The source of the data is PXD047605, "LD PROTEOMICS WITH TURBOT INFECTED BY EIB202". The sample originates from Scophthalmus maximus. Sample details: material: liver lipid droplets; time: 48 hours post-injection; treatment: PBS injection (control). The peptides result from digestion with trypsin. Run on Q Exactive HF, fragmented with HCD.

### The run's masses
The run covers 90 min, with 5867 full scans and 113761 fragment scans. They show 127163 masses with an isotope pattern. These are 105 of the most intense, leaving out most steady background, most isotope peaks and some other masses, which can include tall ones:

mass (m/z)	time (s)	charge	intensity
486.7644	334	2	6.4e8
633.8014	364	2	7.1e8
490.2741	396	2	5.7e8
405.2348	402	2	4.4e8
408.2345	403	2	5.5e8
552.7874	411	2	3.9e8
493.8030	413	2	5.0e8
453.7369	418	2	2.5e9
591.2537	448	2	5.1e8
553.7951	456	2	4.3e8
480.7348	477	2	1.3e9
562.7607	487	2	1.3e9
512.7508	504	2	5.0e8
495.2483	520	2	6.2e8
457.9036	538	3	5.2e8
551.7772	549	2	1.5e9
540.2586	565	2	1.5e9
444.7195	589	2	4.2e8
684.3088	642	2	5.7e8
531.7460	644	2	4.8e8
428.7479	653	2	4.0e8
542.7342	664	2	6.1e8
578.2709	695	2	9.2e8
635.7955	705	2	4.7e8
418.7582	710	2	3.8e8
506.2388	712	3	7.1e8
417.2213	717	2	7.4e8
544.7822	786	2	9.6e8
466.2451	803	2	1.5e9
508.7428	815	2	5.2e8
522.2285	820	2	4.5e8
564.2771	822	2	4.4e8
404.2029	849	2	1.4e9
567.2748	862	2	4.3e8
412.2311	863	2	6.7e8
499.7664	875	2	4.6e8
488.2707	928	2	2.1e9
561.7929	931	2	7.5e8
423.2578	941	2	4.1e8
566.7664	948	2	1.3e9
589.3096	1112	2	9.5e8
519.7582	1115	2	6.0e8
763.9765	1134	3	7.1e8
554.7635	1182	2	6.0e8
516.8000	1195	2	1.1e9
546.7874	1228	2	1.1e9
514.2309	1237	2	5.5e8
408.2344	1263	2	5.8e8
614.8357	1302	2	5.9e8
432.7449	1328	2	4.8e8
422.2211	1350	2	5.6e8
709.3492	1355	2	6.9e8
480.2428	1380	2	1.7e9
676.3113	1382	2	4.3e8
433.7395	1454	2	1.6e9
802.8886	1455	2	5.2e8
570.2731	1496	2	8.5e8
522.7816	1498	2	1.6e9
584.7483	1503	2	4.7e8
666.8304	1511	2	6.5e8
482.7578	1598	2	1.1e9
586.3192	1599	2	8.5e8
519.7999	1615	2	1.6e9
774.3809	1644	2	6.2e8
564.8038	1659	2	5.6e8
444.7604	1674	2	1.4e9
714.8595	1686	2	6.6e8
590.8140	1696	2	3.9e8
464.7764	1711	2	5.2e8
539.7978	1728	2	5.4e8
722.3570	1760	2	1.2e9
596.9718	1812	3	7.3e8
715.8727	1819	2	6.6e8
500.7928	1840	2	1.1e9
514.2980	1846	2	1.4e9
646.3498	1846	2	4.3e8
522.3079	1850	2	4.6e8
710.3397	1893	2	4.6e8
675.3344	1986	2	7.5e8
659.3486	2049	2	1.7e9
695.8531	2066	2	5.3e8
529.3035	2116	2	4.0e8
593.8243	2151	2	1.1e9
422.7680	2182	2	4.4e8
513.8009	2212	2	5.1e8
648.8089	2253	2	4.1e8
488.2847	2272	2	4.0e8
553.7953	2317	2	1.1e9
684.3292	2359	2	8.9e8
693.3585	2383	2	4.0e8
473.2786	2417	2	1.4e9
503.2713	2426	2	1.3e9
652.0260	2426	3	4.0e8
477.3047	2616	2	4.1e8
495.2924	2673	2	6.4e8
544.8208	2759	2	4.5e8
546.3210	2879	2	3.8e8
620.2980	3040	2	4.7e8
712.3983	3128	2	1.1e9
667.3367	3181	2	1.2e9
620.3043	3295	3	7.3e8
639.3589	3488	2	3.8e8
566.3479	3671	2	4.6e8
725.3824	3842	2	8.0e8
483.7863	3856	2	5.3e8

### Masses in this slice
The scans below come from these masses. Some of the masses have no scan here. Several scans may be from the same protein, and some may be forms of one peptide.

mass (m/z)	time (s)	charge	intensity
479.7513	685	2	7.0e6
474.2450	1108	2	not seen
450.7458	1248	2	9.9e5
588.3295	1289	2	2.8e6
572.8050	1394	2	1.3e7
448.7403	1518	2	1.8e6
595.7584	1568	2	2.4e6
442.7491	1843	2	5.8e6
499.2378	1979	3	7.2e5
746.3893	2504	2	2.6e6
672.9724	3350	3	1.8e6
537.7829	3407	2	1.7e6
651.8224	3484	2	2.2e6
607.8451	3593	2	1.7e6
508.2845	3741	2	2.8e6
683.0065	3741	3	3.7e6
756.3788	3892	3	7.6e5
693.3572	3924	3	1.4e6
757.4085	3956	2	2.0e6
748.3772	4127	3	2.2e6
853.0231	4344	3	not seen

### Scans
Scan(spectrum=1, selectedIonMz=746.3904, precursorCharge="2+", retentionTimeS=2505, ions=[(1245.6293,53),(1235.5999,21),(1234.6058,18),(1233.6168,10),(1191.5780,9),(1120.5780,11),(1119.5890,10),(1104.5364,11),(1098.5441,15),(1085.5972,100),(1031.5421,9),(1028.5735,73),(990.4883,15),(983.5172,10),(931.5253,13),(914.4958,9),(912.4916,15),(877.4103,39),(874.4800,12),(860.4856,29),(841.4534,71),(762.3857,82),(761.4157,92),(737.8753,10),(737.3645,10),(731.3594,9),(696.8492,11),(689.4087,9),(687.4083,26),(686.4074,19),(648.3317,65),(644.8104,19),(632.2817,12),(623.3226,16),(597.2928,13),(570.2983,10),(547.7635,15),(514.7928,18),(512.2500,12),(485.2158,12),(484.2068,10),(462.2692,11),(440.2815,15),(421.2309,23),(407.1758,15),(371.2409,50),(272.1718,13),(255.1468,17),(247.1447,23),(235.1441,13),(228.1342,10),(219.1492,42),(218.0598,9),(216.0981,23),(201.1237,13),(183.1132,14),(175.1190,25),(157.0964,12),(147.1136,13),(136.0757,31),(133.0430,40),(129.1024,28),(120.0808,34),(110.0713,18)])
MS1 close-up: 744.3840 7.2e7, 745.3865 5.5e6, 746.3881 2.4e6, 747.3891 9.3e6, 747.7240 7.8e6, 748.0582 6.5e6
Top hit: VFC[Carbamidomethyl]GPAVLGETSVR [0.90]
Explained peaks:
mz,ion
1085.5972,y11
761.4157,y7
1028.5735,y10
648.3317,y6
1245.6293,y12
219.1492,a2
133.0430,immonium C(cam)
120.0808,immonium F
860.4856,y8
175.1190,y1
247.1447,b2
514.7928,y10^2
623.3226,y12^2
407.1758,b3
931.5253,y9
632.2817,b6
696.8492,y13^2
462.2692,y4
737.8753,precursor-NH3^2
914.4958,y9-NH3
218.0598,C[Carbamidomethyl]G internal
731.3594,b7

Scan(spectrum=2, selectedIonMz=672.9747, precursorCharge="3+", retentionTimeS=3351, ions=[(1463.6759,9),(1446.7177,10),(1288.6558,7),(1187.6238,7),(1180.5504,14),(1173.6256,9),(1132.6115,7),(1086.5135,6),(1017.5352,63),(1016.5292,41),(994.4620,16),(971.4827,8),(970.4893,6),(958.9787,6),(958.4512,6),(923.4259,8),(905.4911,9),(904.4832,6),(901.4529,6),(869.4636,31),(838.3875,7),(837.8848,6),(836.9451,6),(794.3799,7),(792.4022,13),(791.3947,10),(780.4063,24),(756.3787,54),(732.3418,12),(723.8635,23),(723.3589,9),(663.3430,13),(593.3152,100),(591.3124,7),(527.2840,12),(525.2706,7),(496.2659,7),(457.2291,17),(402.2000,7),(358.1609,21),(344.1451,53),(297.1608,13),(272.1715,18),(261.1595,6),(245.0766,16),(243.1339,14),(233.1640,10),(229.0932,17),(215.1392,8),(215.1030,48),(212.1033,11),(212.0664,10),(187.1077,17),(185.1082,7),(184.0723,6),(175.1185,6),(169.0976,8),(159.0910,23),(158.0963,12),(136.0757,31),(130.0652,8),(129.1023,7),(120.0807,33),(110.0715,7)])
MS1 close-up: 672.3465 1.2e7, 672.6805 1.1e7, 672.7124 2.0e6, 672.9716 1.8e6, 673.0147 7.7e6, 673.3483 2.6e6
Top hit: NNNPNPWWAEEFSHFK [0.90]
Explained peaks:
mz,ion
120.0807,immonium F
159.0910,immonium W
229.0932,b2
994.4620,y8
1180.5504,y9
732.3418,y11^2
212.0664,b2-NH3
1463.6759,y11
923.4259,y7
838.3875,y13^2 iso1
129.1023,y1-H2O
110.0715,immonium H
794.3799,y6
837.8848,y13^2
Probable co-eluting peptide: VDELLGTDGVFLYPSHPR [z=3] - y1 175.1185, b2 215.1030, y2 272.1715, b3 344.1451, b4 457.2291, y4 496.2659, y5 593.3152, y6 756.3787, y7 869.4636, y8 1016.5292

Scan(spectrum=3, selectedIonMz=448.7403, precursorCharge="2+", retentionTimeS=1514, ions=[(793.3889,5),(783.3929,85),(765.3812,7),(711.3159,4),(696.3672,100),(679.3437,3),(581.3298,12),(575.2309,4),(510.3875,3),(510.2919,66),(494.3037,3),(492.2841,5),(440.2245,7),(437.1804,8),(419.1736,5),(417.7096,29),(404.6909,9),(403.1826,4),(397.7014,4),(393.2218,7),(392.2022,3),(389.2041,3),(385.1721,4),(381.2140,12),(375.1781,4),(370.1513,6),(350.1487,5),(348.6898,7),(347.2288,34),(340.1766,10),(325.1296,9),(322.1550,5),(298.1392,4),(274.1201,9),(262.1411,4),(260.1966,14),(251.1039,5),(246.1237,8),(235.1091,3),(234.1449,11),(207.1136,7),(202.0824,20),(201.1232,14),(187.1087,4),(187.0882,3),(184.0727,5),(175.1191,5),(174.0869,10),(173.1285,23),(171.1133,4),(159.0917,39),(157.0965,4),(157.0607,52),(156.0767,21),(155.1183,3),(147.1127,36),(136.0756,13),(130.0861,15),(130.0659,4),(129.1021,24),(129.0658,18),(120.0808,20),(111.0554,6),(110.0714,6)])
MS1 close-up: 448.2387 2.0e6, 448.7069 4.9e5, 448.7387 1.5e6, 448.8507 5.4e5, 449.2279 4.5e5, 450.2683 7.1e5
Top hit: LSDSLFSK [0.99]
Explained peaks:
mz,ion
696.3672,y6
783.3929,y7
147.1127,y1
129.1021,y1-H2O
173.1285,a2
120.0808,immonium F
130.0861,y1-NH3
201.1232,b2
381.2140,y3
581.3298,y5
234.1449,y2
440.2245,precursor-NH3^2
765.3812,y7-H2O
207.1136,FS-CO internal
403.1826,b4
385.1721,b4-H2O
298.1392,b3-H2O
392.2022,y7^2
235.1091,FS internal
494.3037,y4

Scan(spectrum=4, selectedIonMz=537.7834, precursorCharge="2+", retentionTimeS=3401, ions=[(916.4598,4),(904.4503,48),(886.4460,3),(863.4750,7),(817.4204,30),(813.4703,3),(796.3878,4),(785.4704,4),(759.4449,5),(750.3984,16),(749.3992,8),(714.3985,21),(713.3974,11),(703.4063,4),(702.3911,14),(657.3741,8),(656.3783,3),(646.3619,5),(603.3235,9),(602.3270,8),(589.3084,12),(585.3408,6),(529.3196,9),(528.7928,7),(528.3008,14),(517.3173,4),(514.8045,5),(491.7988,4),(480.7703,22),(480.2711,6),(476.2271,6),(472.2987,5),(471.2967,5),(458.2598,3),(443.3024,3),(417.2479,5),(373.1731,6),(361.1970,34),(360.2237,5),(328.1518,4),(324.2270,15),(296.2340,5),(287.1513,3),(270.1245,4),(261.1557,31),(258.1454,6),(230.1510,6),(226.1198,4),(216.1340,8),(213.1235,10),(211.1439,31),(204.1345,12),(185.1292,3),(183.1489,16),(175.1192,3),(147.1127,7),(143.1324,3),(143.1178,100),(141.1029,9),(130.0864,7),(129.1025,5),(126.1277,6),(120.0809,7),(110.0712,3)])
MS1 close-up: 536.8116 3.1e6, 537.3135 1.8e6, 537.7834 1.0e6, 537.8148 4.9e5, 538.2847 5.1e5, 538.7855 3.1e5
Top hit: [Carbamidomethyl]-LSDLLDWR [0.85]
Explained peaks:
mz,ion
143.1178,a1
904.4503,y7
361.1970,y2
817.4204,y6
702.3911,y5
589.3084,y4
476.2271,y3
258.1454,b2
230.1510,a2
373.1731,b3
175.1192,y1
886.4460,y7-H2O

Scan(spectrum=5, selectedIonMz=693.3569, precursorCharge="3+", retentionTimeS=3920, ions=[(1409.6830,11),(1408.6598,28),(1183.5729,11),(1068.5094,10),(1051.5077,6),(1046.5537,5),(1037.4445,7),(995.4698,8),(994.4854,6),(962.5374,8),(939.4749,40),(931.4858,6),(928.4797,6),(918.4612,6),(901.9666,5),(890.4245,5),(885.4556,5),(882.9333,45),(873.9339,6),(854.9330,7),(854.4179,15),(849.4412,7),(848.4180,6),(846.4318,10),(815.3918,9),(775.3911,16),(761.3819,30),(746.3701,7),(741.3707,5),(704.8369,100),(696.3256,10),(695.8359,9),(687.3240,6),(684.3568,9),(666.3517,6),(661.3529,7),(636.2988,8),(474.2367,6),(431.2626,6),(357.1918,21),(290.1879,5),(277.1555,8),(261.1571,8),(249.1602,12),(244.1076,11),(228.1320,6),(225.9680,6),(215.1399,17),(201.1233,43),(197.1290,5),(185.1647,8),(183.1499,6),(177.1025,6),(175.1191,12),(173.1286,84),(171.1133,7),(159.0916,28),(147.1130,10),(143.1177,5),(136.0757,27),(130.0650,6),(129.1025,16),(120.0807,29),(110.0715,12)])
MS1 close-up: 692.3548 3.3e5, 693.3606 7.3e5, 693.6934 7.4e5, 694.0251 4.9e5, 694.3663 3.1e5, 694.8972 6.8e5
Top hit: unidentified

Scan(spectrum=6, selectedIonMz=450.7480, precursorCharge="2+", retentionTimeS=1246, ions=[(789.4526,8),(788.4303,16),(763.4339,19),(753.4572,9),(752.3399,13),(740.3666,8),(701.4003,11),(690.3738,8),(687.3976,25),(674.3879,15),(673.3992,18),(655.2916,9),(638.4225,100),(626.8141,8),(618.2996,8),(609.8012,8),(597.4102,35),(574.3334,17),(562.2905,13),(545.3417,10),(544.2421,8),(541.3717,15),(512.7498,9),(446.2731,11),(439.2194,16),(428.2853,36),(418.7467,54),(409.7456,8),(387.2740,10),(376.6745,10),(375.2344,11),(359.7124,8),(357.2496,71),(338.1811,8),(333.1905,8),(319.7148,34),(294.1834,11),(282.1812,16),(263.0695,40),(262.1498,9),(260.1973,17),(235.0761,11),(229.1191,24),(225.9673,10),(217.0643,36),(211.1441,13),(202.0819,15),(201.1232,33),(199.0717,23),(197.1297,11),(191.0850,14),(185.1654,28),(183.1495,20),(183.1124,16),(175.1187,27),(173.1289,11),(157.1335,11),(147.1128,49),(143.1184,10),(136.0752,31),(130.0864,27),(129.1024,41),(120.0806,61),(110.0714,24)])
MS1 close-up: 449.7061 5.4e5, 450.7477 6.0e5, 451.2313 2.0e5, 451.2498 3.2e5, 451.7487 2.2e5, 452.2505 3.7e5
Top hit: M[Oxidation]DPIAPLK [0.99]
Explained peaks:
mz,ion
638.4225,y6
357.2496,y3
418.7467,precursor-CH4SO^2
147.1128,y1
129.1024,y1-H2O
263.0695,b2
428.2853,y4
319.7148,y6^2
130.0864,y1-NH3
199.0717,b2-CH4SO
260.1973,y2
282.1812,PIA internal
541.3717,y5
235.0761,a2
753.4572,y7
544.2421,b5
Probable co-eluting peptide: LDVQLASR [z=2] - y1 175.1187, b2 229.1191, y2 262.1498, y3 333.1905, y4 446.2731, y5 574.3334, y6 673.3992, y7 788.4303

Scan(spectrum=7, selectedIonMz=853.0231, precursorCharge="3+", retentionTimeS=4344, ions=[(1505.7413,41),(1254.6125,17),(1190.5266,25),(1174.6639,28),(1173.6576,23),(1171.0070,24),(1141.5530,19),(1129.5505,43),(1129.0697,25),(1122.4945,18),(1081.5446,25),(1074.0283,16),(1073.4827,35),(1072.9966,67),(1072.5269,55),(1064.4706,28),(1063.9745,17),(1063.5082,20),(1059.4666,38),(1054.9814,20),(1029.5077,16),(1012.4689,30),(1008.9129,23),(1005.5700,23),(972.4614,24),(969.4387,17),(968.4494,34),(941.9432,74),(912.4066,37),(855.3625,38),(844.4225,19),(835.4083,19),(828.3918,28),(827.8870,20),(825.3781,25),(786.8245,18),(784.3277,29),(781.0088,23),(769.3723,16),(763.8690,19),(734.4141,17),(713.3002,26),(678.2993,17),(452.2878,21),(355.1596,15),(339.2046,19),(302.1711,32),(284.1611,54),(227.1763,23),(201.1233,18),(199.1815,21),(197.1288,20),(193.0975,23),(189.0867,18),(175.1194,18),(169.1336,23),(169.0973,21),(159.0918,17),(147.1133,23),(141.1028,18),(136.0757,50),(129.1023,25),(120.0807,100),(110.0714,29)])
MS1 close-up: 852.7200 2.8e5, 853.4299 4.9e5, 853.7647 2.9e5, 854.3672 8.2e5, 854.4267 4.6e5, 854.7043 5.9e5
Top hit: SADDSC[Carbamidomethyl]NQLTQFMFSFC[Carbamidomethyl]QQSR [0.90]
Explained peaks:
mz,ion
120.0807,immonium F
1059.4666,y8
912.4066,y7
825.3781,y6
1190.5266,y9
175.1194,y1
678.2993,y5
Probable co-eluting peptide: STILSLDWHPNNVLLAAGSC[Carbamidomethyl]DFK [z=3] - y1 147.1133, b2 189.0867, b3 302.1711, y6 713.3002, y9 968.4494, y10 1081.5446, y14 1505.7413

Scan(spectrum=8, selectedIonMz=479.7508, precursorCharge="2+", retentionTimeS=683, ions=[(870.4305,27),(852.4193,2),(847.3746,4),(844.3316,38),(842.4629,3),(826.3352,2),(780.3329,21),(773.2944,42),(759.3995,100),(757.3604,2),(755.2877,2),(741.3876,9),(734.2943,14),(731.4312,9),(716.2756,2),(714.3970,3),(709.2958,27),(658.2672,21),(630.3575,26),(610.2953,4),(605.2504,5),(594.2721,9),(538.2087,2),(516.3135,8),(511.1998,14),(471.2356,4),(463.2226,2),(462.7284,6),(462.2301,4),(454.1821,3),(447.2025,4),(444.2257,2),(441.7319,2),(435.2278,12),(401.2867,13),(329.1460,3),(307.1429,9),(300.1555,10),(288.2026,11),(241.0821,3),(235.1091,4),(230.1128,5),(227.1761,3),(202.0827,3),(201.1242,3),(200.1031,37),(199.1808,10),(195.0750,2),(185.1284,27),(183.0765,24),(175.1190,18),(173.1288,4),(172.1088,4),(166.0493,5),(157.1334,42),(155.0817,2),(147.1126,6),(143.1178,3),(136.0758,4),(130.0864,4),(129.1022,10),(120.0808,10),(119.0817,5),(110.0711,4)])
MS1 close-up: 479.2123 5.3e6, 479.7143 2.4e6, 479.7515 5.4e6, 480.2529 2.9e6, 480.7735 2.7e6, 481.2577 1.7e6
Top hit: AQENDILR [0.99]
Explained peaks:
mz,ion
759.3995,y6
200.1031,b2
870.4305,y7-NH3
630.3575,y5
183.0765,b2-NH3
175.1190,y1
401.2867,y3
435.2278,y7-H2O^2
288.2026,y2
199.1808,IL-CO internal
741.3876,y6-H2O
516.3135,y4
471.2356,precursor-NH3^2
172.1088,a2
227.1761,IL internal
329.1460,b3
Probable co-eluting peptide: IADFGM[Oxidation]C[Carbamidomethyl]K [z=2] - y1 147.1126, b2 185.1284, b3 300.1555, y2 307.1429, y3 454.1821, y4 511.1998, y5 658.2672, y6 773.2944, y7 844.3316

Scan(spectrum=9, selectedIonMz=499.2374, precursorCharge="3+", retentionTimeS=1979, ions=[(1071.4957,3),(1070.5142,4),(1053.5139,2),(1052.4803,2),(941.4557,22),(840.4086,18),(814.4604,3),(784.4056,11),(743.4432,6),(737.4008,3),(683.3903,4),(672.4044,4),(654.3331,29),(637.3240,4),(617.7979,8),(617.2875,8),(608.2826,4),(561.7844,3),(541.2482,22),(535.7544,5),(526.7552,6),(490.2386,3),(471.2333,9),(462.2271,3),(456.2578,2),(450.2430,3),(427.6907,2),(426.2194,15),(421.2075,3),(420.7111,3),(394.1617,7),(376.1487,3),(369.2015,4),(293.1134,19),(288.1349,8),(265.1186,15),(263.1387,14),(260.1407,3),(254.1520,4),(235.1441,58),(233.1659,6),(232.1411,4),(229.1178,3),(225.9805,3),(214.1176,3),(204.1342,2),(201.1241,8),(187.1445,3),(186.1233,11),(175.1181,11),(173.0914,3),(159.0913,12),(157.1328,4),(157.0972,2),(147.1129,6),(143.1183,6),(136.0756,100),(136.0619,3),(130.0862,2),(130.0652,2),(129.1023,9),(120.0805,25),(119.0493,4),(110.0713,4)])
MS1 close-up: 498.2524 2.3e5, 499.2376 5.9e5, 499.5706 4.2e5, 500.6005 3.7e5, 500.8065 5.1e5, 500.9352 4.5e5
Top hit: YVYETWLDGHGR [0.99]
Explained peaks:
mz,ion
136.0756,immonium Y
235.1441,a2
654.3331,y6
941.4557,y8
541.2482,y5
293.1134,YE internal
840.4086,y7
426.2194,y4
265.1186,YE-CO internal
263.1387,b2
159.0913,immonium W
175.1181,y1
471.2333,y8^2
617.2875,y10^2
201.1241,LD-CO internal
288.1349,TW internal
394.1617,YET internal
526.7552,y9-H2O^2
535.7544,y9^2
1070.5142,y9
369.2015,y3
608.2826,y10-H2O^2
232.1411,y2
110.0713,immonium H
260.1407,TW-CO internal
420.7111,y7^2
229.1178,LD internal
462.2271,y8-H2O^2
376.1487,YET-H2O internal
1052.4803,b8-H2O

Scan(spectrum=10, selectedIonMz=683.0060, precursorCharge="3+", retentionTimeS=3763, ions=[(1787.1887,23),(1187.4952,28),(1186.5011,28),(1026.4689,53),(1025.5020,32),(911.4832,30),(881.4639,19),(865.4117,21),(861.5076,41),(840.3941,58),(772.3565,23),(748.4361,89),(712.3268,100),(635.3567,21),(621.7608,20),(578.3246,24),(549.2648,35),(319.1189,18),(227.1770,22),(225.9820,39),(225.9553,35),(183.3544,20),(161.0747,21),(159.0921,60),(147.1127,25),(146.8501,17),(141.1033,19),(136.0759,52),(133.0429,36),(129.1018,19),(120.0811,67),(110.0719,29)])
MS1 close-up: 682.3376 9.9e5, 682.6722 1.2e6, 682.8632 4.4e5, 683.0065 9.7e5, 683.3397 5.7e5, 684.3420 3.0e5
Top hit: VHDLIGLIC[Carbamidomethyl]WQYTSEGR [0.99]
Explained peaks:
mz,ion
712.3268,y6
748.4361,b7
159.0921,immonium W
840.3941,y7
1026.4689,y8
136.0759,immonium Y
861.5076,b8
133.0429,immonium C(cam)
549.2648,y5
110.0719,immonium H
1187.4952,y9 iso1
1186.5011,y9
578.3246,b5
227.1770,LI internal
635.3567,b6

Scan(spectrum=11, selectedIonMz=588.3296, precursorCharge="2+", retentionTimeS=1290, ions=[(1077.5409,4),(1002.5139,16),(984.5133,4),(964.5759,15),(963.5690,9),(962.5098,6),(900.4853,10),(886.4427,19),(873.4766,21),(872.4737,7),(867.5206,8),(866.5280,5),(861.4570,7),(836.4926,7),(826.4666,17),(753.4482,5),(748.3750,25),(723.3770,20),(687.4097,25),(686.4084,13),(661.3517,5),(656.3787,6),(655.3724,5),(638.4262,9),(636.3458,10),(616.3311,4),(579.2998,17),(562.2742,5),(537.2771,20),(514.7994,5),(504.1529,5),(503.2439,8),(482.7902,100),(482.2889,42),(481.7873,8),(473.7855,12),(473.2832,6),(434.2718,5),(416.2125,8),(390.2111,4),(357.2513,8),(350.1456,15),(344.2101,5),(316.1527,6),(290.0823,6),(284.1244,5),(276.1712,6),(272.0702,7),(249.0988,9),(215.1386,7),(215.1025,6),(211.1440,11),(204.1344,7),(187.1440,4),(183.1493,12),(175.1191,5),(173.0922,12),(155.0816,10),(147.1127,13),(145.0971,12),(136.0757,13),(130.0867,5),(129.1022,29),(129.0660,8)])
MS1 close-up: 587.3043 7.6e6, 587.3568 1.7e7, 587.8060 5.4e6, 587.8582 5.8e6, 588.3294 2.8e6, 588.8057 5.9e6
Against scan 6, the neutral mass is about 275.16 Da heavier. Recurring here: scan 6's y1, y3, y6 and y7.
Top hit: FKM[Oxidation]DPIAPLK [0.90]
Explained peaks:
mz,ion
129.1022,y1-H2O
748.3750,b6
147.1127,y1
900.4853,y8
638.4262,y6
357.2513,y3
836.4926,y8-CH4SO
276.1712,b2
130.0867,y1-NH3
514.7994,y9^2
753.4482,y7
Probable co-eluting peptide: EC[Carbamidomethyl]YSVFTNR [z=2] - y1 175.1191, b2 290.0823, y3 390.2111, y4 537.2771, y5 636.3458, y6 723.3770, y7 886.4427

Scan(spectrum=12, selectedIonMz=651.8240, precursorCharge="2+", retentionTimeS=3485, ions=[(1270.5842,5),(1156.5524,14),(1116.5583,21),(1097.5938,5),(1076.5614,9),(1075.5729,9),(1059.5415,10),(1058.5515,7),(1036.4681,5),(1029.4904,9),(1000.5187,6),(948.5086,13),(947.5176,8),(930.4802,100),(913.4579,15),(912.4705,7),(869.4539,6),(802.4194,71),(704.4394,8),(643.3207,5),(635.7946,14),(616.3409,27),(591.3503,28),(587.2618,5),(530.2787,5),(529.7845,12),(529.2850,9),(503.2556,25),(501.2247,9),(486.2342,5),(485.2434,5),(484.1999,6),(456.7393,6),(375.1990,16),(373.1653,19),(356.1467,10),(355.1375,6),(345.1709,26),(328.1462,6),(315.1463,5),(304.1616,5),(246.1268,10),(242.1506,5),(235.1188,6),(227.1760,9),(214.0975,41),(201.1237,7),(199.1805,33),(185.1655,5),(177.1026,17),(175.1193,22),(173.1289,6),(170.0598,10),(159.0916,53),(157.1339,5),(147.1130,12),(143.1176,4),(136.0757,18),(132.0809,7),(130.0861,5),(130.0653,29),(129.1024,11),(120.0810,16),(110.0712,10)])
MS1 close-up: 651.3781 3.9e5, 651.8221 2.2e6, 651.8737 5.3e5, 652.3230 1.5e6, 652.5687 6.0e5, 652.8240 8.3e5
Top hit: WWQWLQAER [0.99]
Explained peaks:
mz,ion
930.4802,y7
802.4194,y6
159.0916,immonium W
616.3409,y5
345.1709,a2
503.2556,y4
175.1193,y1
1116.5583,y8
373.1653,b2
375.1990,y3
913.4579,y7-NH3
501.2247,b3
912.4705,y7-H2O
484.1999,b3-NH3
456.7393,y7-H2O^2
315.1463,WQ internal
242.1506,LQ internal
486.2342,y4-NH3
485.2434,y4-H2O
304.1616,y2

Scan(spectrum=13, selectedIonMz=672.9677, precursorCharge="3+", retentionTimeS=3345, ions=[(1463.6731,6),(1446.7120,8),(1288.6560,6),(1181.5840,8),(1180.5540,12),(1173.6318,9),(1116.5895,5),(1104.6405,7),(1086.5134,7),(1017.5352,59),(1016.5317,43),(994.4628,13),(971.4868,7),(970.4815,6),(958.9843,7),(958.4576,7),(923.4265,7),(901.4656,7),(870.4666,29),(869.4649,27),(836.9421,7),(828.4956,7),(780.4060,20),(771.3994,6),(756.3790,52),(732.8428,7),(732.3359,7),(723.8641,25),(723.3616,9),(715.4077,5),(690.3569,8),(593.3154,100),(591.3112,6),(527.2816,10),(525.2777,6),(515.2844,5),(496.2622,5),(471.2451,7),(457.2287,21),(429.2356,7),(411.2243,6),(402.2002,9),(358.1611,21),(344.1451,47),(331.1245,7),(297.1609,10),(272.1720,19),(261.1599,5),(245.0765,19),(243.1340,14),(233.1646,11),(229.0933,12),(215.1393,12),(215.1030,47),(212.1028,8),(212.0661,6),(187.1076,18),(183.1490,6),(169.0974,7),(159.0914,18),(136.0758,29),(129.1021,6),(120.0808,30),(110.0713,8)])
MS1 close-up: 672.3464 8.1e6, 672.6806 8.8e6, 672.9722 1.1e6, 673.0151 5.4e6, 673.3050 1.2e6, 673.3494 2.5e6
The same precursor as scan 2 and at about the same time. The peaks in common include scan 2's b2, y7, y8, y11 and y11^2.
Top hit: NNNPNPWWAEEFSHFK [0.90]
Explained peaks:
mz,ion
120.0808,immonium F
159.0914,immonium W
994.4628,y8
229.0933,b2
110.0713,immonium H
732.8428,y11^2 iso1
923.4265,y7
732.3359,y11^2
1463.6731,y11
212.0661,b2-NH3
129.1021,y1-H2O
Probable co-eluting peptide: VDELLGTDGVFLYPSHPR [z=3] - b2 215.1030, y2 272.1720, b3 344.1451, b4 457.2287, y4 496.2622, y5 593.3154, y6 756.3790, y7 869.4649, y8 1016.5317

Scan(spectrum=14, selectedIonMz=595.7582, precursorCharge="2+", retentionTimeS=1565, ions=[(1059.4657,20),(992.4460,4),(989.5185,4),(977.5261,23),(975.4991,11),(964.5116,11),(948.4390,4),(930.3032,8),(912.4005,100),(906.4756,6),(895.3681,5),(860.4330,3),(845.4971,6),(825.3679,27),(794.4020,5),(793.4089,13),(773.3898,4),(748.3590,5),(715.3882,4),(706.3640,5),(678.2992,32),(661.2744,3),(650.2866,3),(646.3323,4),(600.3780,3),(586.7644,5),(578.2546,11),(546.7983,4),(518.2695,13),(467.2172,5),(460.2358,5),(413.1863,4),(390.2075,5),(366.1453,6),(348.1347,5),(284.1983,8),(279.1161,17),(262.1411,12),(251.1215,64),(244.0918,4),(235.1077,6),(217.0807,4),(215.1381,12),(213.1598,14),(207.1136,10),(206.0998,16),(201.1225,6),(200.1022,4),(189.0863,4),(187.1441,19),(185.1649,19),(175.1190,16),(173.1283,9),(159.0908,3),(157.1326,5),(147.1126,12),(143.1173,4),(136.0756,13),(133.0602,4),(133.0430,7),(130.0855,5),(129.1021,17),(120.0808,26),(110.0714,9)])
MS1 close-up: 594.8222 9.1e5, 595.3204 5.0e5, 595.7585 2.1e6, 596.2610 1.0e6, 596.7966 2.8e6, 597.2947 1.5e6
Against scan 7, the neutral mass is about 1366.55 Da lighter. Shared peaks include scan 7's y1, y5, y6, y7 and y8.
Top hit: MFSFC[Carbamidomethyl]QQSR [0.99]
Explained peaks:
mz,ion
912.4005,y7
251.1215,a2
678.2992,y5
825.3679,y6
120.0808,immonium F
1059.4657,y8
279.1161,b2
175.1190,y1
518.2695,y4
207.1136,FS-CO internal
133.0430,immonium C(cam)
235.1077,FS internal
366.1453,b3
348.1347,b3-H2O
895.3681,y7-NH3
390.2075,y3
413.1863,y6^2
661.2744,y5-NH3

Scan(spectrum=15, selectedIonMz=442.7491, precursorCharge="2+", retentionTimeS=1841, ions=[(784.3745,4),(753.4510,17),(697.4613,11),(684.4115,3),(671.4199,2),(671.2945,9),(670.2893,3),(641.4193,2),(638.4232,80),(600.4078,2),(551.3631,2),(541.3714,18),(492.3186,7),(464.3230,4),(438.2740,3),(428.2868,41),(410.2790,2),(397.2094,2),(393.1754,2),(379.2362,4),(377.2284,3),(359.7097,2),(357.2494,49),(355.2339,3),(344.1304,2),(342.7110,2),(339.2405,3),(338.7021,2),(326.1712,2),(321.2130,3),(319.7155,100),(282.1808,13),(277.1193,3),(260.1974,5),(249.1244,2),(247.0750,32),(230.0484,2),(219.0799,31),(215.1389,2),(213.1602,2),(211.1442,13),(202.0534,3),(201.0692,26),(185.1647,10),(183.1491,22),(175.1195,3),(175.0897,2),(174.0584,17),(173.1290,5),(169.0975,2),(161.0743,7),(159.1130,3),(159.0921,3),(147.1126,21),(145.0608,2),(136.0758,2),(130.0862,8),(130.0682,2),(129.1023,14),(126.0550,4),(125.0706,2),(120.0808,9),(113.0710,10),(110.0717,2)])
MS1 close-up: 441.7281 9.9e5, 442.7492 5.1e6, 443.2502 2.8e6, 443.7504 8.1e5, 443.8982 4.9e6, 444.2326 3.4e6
Compared with scan 6, this peptide measures about 16.00 Da lighter. The peaks in common include that scan's y1, y2, y3, y4, y5, y6, y6^2 and y7. Moved by the same mass: scan 6's b2 to 247.0750.
Top hit: MDPIAPLK [0.99]
Explained peaks:
mz,ion
319.7155,y6^2
638.4232,y6
357.2494,y3
428.2868,y4
247.0750,b2
219.0799,a2
183.1491,PI-CO internal
147.1126,y1
541.3714,y5
753.4510,y7
129.1023,y1-H2O
211.1442,PI internal
282.1808,PIA internal
130.0862,y1-NH3
492.3186,PIAPL internal
260.1974,y2
379.2362,PIAP internal
339.2405,y3-H2O
377.2284,y7^2
169.0975,AP internal
326.1712,DPI internal
410.2790,y4-H2O
397.2094,DPIA internal
344.1304,b3

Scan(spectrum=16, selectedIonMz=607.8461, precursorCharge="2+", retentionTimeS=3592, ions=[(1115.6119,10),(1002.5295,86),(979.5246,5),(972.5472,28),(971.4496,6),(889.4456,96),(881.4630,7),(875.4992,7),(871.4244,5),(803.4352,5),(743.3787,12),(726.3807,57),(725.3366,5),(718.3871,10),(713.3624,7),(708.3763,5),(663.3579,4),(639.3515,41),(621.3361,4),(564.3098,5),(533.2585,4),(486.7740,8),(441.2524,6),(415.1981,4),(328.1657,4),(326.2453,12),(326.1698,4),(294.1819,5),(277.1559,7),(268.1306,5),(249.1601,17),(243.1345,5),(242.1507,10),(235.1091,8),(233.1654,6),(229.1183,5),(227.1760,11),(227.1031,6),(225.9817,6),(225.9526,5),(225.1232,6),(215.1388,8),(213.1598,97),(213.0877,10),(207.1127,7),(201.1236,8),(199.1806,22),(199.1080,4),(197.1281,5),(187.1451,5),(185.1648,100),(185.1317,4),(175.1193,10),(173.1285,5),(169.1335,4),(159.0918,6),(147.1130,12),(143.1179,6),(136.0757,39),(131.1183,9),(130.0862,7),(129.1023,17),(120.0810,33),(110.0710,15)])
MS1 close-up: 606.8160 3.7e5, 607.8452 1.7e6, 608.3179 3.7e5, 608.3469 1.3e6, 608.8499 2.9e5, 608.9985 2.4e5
Top hit: VLIYSPTFFK [0.99]
Explained peaks:
mz,ion
185.1648,a2
213.1598,b2
889.4456,y7
1002.5295,y8
726.3807,y6
639.3515,y5
136.0757,immonium Y
120.0810,immonium F
199.1806,LI-CO internal
129.1023,y1-H2O
147.1130,y1
326.2453,b3
227.1760,LI internal
1115.6119,y9
277.1559,y2-NH3
130.0862,y1-NH3
441.2524,y3
708.3763,y6-H2O
294.1819,y2
199.1080,PT internal
621.3361,y5-H2O

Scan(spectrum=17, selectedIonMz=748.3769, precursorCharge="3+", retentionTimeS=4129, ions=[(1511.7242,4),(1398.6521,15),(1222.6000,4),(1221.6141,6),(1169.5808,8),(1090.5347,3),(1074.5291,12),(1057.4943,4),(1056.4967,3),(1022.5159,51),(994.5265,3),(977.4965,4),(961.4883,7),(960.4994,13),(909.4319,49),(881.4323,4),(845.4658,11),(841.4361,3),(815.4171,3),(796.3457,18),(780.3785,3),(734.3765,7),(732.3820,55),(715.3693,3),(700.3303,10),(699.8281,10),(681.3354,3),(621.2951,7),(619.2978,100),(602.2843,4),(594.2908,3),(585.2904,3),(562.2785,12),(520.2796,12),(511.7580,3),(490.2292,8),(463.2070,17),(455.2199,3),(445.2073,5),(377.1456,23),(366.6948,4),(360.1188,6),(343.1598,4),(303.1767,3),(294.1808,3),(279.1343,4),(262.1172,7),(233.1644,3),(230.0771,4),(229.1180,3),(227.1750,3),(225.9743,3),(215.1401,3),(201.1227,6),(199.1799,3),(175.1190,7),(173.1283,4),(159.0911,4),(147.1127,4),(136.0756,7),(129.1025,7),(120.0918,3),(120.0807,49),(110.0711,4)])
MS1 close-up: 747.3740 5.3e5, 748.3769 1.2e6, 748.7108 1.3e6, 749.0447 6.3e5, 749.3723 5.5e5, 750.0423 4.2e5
Top hit: LEVHDSDIIFNDLLGVC[Carbamidomethyl]QR [0.99]
Explained peaks:
mz,ion
619.2978,y5
732.3820,y6
1022.5159,b9
120.0807,immonium F
909.4319,b8
377.1456,FND internal
796.3457,b7
463.2070,y3
1398.6521,b12
960.4994,y8
1074.5291,y9
562.2785,y4
845.4658,y7
700.3303,b12^2 iso1
699.8281,b12^2
490.2292,IFND internal
1169.5808,b10
262.1172,FN internal
175.1190,y1
1221.6141,y10
201.1227,EV-CO internal
366.6948,y6^2
881.4323,a8
1511.7242,b13
230.0771,ND internal
343.1598,NDL internal
1057.4943,y9-NH3
110.0711,immonium H
199.1799,II-CO internal
215.1401,a2
455.2199,b8^2
303.1767,y2
229.1180,EV internal
511.7580,b9^2
585.2904,b10^2
994.5265,a9
594.2908,b5
841.4361,b15^2
227.1750,II internal

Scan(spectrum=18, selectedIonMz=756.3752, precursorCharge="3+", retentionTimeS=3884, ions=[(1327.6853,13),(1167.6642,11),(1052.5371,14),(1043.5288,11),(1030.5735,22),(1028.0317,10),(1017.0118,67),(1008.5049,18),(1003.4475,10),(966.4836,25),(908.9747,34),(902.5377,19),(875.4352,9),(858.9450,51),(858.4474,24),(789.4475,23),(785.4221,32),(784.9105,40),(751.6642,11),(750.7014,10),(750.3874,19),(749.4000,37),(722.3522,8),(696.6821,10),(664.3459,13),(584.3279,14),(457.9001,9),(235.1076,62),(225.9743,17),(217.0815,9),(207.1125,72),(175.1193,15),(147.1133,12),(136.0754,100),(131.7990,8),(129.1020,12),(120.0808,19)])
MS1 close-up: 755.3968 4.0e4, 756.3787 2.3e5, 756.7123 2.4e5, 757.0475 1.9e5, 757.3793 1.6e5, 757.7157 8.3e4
Top hit: YATDTFAGLC[Carbamidomethyl]HQLTTALVER [0.99]
Explained peaks:
mz,ion
136.0754,immonium Y
207.1125,a2
1017.0118,y18^2
235.1076,b2
784.9105,y14^2
749.4000,y13^2
908.9747,y16^2
966.4836,y17^2
858.4474,y15^2
789.4475,y7
1030.5735,y9
120.0808,immonium F
902.5377,y8
1008.5049,y18-NH3^2
175.1193,y1
1052.5371,y19^2
584.3279,y10^2
664.3459,y11^2
1327.6853,y11
1043.5288,y19-H2O^2
1167.6642,y10
750.7014,precursor-NH3^3
217.0815,TD internal

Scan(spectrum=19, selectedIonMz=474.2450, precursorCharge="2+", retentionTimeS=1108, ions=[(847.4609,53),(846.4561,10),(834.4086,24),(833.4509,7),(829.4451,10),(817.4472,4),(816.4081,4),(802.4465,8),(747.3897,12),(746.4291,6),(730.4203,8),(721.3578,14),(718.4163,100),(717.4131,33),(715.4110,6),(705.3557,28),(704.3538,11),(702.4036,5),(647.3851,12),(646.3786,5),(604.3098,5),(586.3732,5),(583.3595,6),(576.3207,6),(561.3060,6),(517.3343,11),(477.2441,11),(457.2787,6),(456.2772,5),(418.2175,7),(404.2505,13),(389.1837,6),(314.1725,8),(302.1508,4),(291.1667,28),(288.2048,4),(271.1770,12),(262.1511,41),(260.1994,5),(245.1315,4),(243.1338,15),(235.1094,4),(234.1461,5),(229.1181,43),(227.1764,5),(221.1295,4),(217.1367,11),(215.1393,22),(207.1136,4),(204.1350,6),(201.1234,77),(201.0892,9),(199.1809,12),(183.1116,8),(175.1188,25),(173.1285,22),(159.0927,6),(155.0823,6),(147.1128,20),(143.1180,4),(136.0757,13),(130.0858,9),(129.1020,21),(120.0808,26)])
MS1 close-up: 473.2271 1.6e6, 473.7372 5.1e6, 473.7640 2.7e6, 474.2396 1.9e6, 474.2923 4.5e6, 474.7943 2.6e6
Top hit: IEEVWSGK [0.99]
Explained peaks:
mz,ion
291.1667,y3
705.3557,y6
834.4086,y7
215.1393,a2
129.1020,y1-H2O
147.1128,y1
243.1338,b2
477.2441,y4
130.0858,y1-NH3
204.1350,y2
159.0927,immonium W
576.3207,y5
Probable co-eluting peptide: VEAELLGSK [z=2] - b2 229.1181, y2 234.1461, y4 404.2505, y5 517.3343, y6 646.3786, y7 717.4131, y8 846.4561

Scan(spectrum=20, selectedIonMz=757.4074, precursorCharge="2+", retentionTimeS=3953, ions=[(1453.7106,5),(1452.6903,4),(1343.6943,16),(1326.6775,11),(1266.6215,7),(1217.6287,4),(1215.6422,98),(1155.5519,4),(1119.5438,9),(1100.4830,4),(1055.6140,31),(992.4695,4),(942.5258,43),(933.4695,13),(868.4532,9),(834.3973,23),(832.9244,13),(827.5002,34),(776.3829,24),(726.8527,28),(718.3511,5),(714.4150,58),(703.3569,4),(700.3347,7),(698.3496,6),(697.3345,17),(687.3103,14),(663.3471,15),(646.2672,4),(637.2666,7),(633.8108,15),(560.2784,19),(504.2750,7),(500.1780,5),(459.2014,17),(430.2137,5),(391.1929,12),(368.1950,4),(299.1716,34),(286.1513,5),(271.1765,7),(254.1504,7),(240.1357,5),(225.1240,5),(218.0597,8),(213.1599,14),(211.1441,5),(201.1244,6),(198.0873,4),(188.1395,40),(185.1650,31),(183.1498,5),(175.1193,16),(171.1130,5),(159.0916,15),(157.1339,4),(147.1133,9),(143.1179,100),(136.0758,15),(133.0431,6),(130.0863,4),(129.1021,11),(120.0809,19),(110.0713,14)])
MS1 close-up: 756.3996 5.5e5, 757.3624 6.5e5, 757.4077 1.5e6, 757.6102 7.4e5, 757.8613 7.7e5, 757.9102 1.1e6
Top hit: no confident match

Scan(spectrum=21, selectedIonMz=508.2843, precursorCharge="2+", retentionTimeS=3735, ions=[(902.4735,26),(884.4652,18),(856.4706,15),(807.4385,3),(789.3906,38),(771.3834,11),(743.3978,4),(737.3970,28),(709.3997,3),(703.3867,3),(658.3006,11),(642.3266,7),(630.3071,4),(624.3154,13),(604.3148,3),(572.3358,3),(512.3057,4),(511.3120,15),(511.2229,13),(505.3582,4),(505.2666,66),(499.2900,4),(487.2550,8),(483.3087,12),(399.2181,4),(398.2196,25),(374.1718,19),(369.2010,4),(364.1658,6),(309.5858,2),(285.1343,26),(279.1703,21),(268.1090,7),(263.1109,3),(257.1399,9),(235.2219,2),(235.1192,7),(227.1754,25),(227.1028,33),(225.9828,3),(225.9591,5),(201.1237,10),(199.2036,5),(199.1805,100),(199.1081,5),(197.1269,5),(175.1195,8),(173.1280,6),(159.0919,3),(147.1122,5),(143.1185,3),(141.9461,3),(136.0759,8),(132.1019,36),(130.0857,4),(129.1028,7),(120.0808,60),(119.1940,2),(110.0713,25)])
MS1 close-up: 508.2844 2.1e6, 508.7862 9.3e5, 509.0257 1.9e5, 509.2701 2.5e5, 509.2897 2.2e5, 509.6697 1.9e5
Top hit: IIFHPEFL [0.99]
Explained peaks:
mz,ion
199.1805,a2
505.2666,y4
120.0808,immonium F
789.3906,y6
132.1019,y1
227.1028,PE internal
737.3970,b6
902.4735,y7
285.1343,FH internal
110.0713,immonium H
227.1754,b2
398.2196,IFH internal
279.1703,y2
374.1718,PEF internal
884.4652,b7
856.4706,a7
624.3154,y5-H2O
771.3834,y6-H2O
257.1399,FH-CO internal
487.2550,y4-H2O
642.3266,y5
235.1192,HP internal
199.1081,PE-CO internal
369.2010,b6^2
709.3997,a6

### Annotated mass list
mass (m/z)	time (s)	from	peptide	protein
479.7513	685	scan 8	AQENDILR	C2 domain-containing protein (A0A8D3B6Q6)
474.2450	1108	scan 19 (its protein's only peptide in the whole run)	IEEVWSGK	Protein ELYS (A0A6A4TFY7) (rests on one peptide)
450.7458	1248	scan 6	M[Oxidation]DPIAPLK	Glycogen [starch] synthase (A0A2U9B260)
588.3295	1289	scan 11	FKM[Oxidation]DPIAPLK	Glycogen [starch] synthase (A0A2U9B260)
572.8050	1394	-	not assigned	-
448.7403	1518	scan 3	LSDSLFSK	Poly [ADP-ribose] polymerase (A0A6A4TWN9)
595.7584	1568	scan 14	MFSFC[Carbamidomethyl]QQSR	Glycogen [starch] synthase (A0A2U9B260)
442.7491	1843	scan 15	MDPIAPLK	Glycogen [starch] synthase (A0A2U9B260)
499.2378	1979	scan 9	YVYETWLDGHGR	Poly [ADP-ribose] polymerase (A0A6A4TWN9)
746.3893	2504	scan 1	VFC[Carbamidomethyl]GPAVLGETSVR	C2 domain-containing protein (A0A8D3B6Q6)
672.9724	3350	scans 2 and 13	NNNPNPWWAEEFSHFK	C2 domain-containing protein (A0A8D3B6Q6)
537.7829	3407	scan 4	[Carbamidomethyl]-LSDLLDWR	Glycogen [starch] synthase (A0A2U9B260)
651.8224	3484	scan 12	WWQWLQAER	Poly [ADP-ribose] polymerase (A0A6A4TWN9)
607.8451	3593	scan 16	VLIYSPTFFK	Poly [ADP-ribose] polymerase (A0A6A4TWN9)
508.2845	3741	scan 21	IIFHPEFL	Glycogen [starch] synthase (A0A2U9B260)
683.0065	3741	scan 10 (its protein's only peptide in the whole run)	VHDLIGLIC[Carbamidomethyl]WQYTSEGR	mapkap1 (rests on one peptide)
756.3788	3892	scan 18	YATDTFAGLC[Carbamidomethyl]HQLTTALVER	Ubiquitin carboxyl-terminal hydrolase (A0A6A4RR20)
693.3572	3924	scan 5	not assigned	-
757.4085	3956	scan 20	not assigned	-
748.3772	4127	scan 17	LEVHDSDIIFNDLLGVC[Carbamidomethyl]QR	C2 domain-containing protein (A0A8D3B6Q6)
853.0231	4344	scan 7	SADDSC[Carbamidomethyl]NQLTQFMFSFC[Carbamidomethyl]QQSR	Glycogen [starch] synthase (A0A2U9B260)

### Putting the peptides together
- Scans 1, 2, 8, 13 and 17: 4 peptides of C2 domain-containing protein (LOC118314571, A0A8D3B6Q6). These scans cover residues 100-156 of its 190 residues.
- Scans 3, 9, 12 and 16: 4 peptides of Poly [ADP-ribose] polymerase (F2P81_001217, A0A6A4TWN9). These scans cover residues 44-51, 95-103 and 238-259 of its 1331 residues.
- Scans 4, 6, 7, 11, 14, 15 and 21: 6 peptides of Glycogen [starch] synthase (SMAX5B_007693, A0A2U9B260). These scans cover residues 477-484, 561-581, 594-601 and 623-632 of its 704 residues.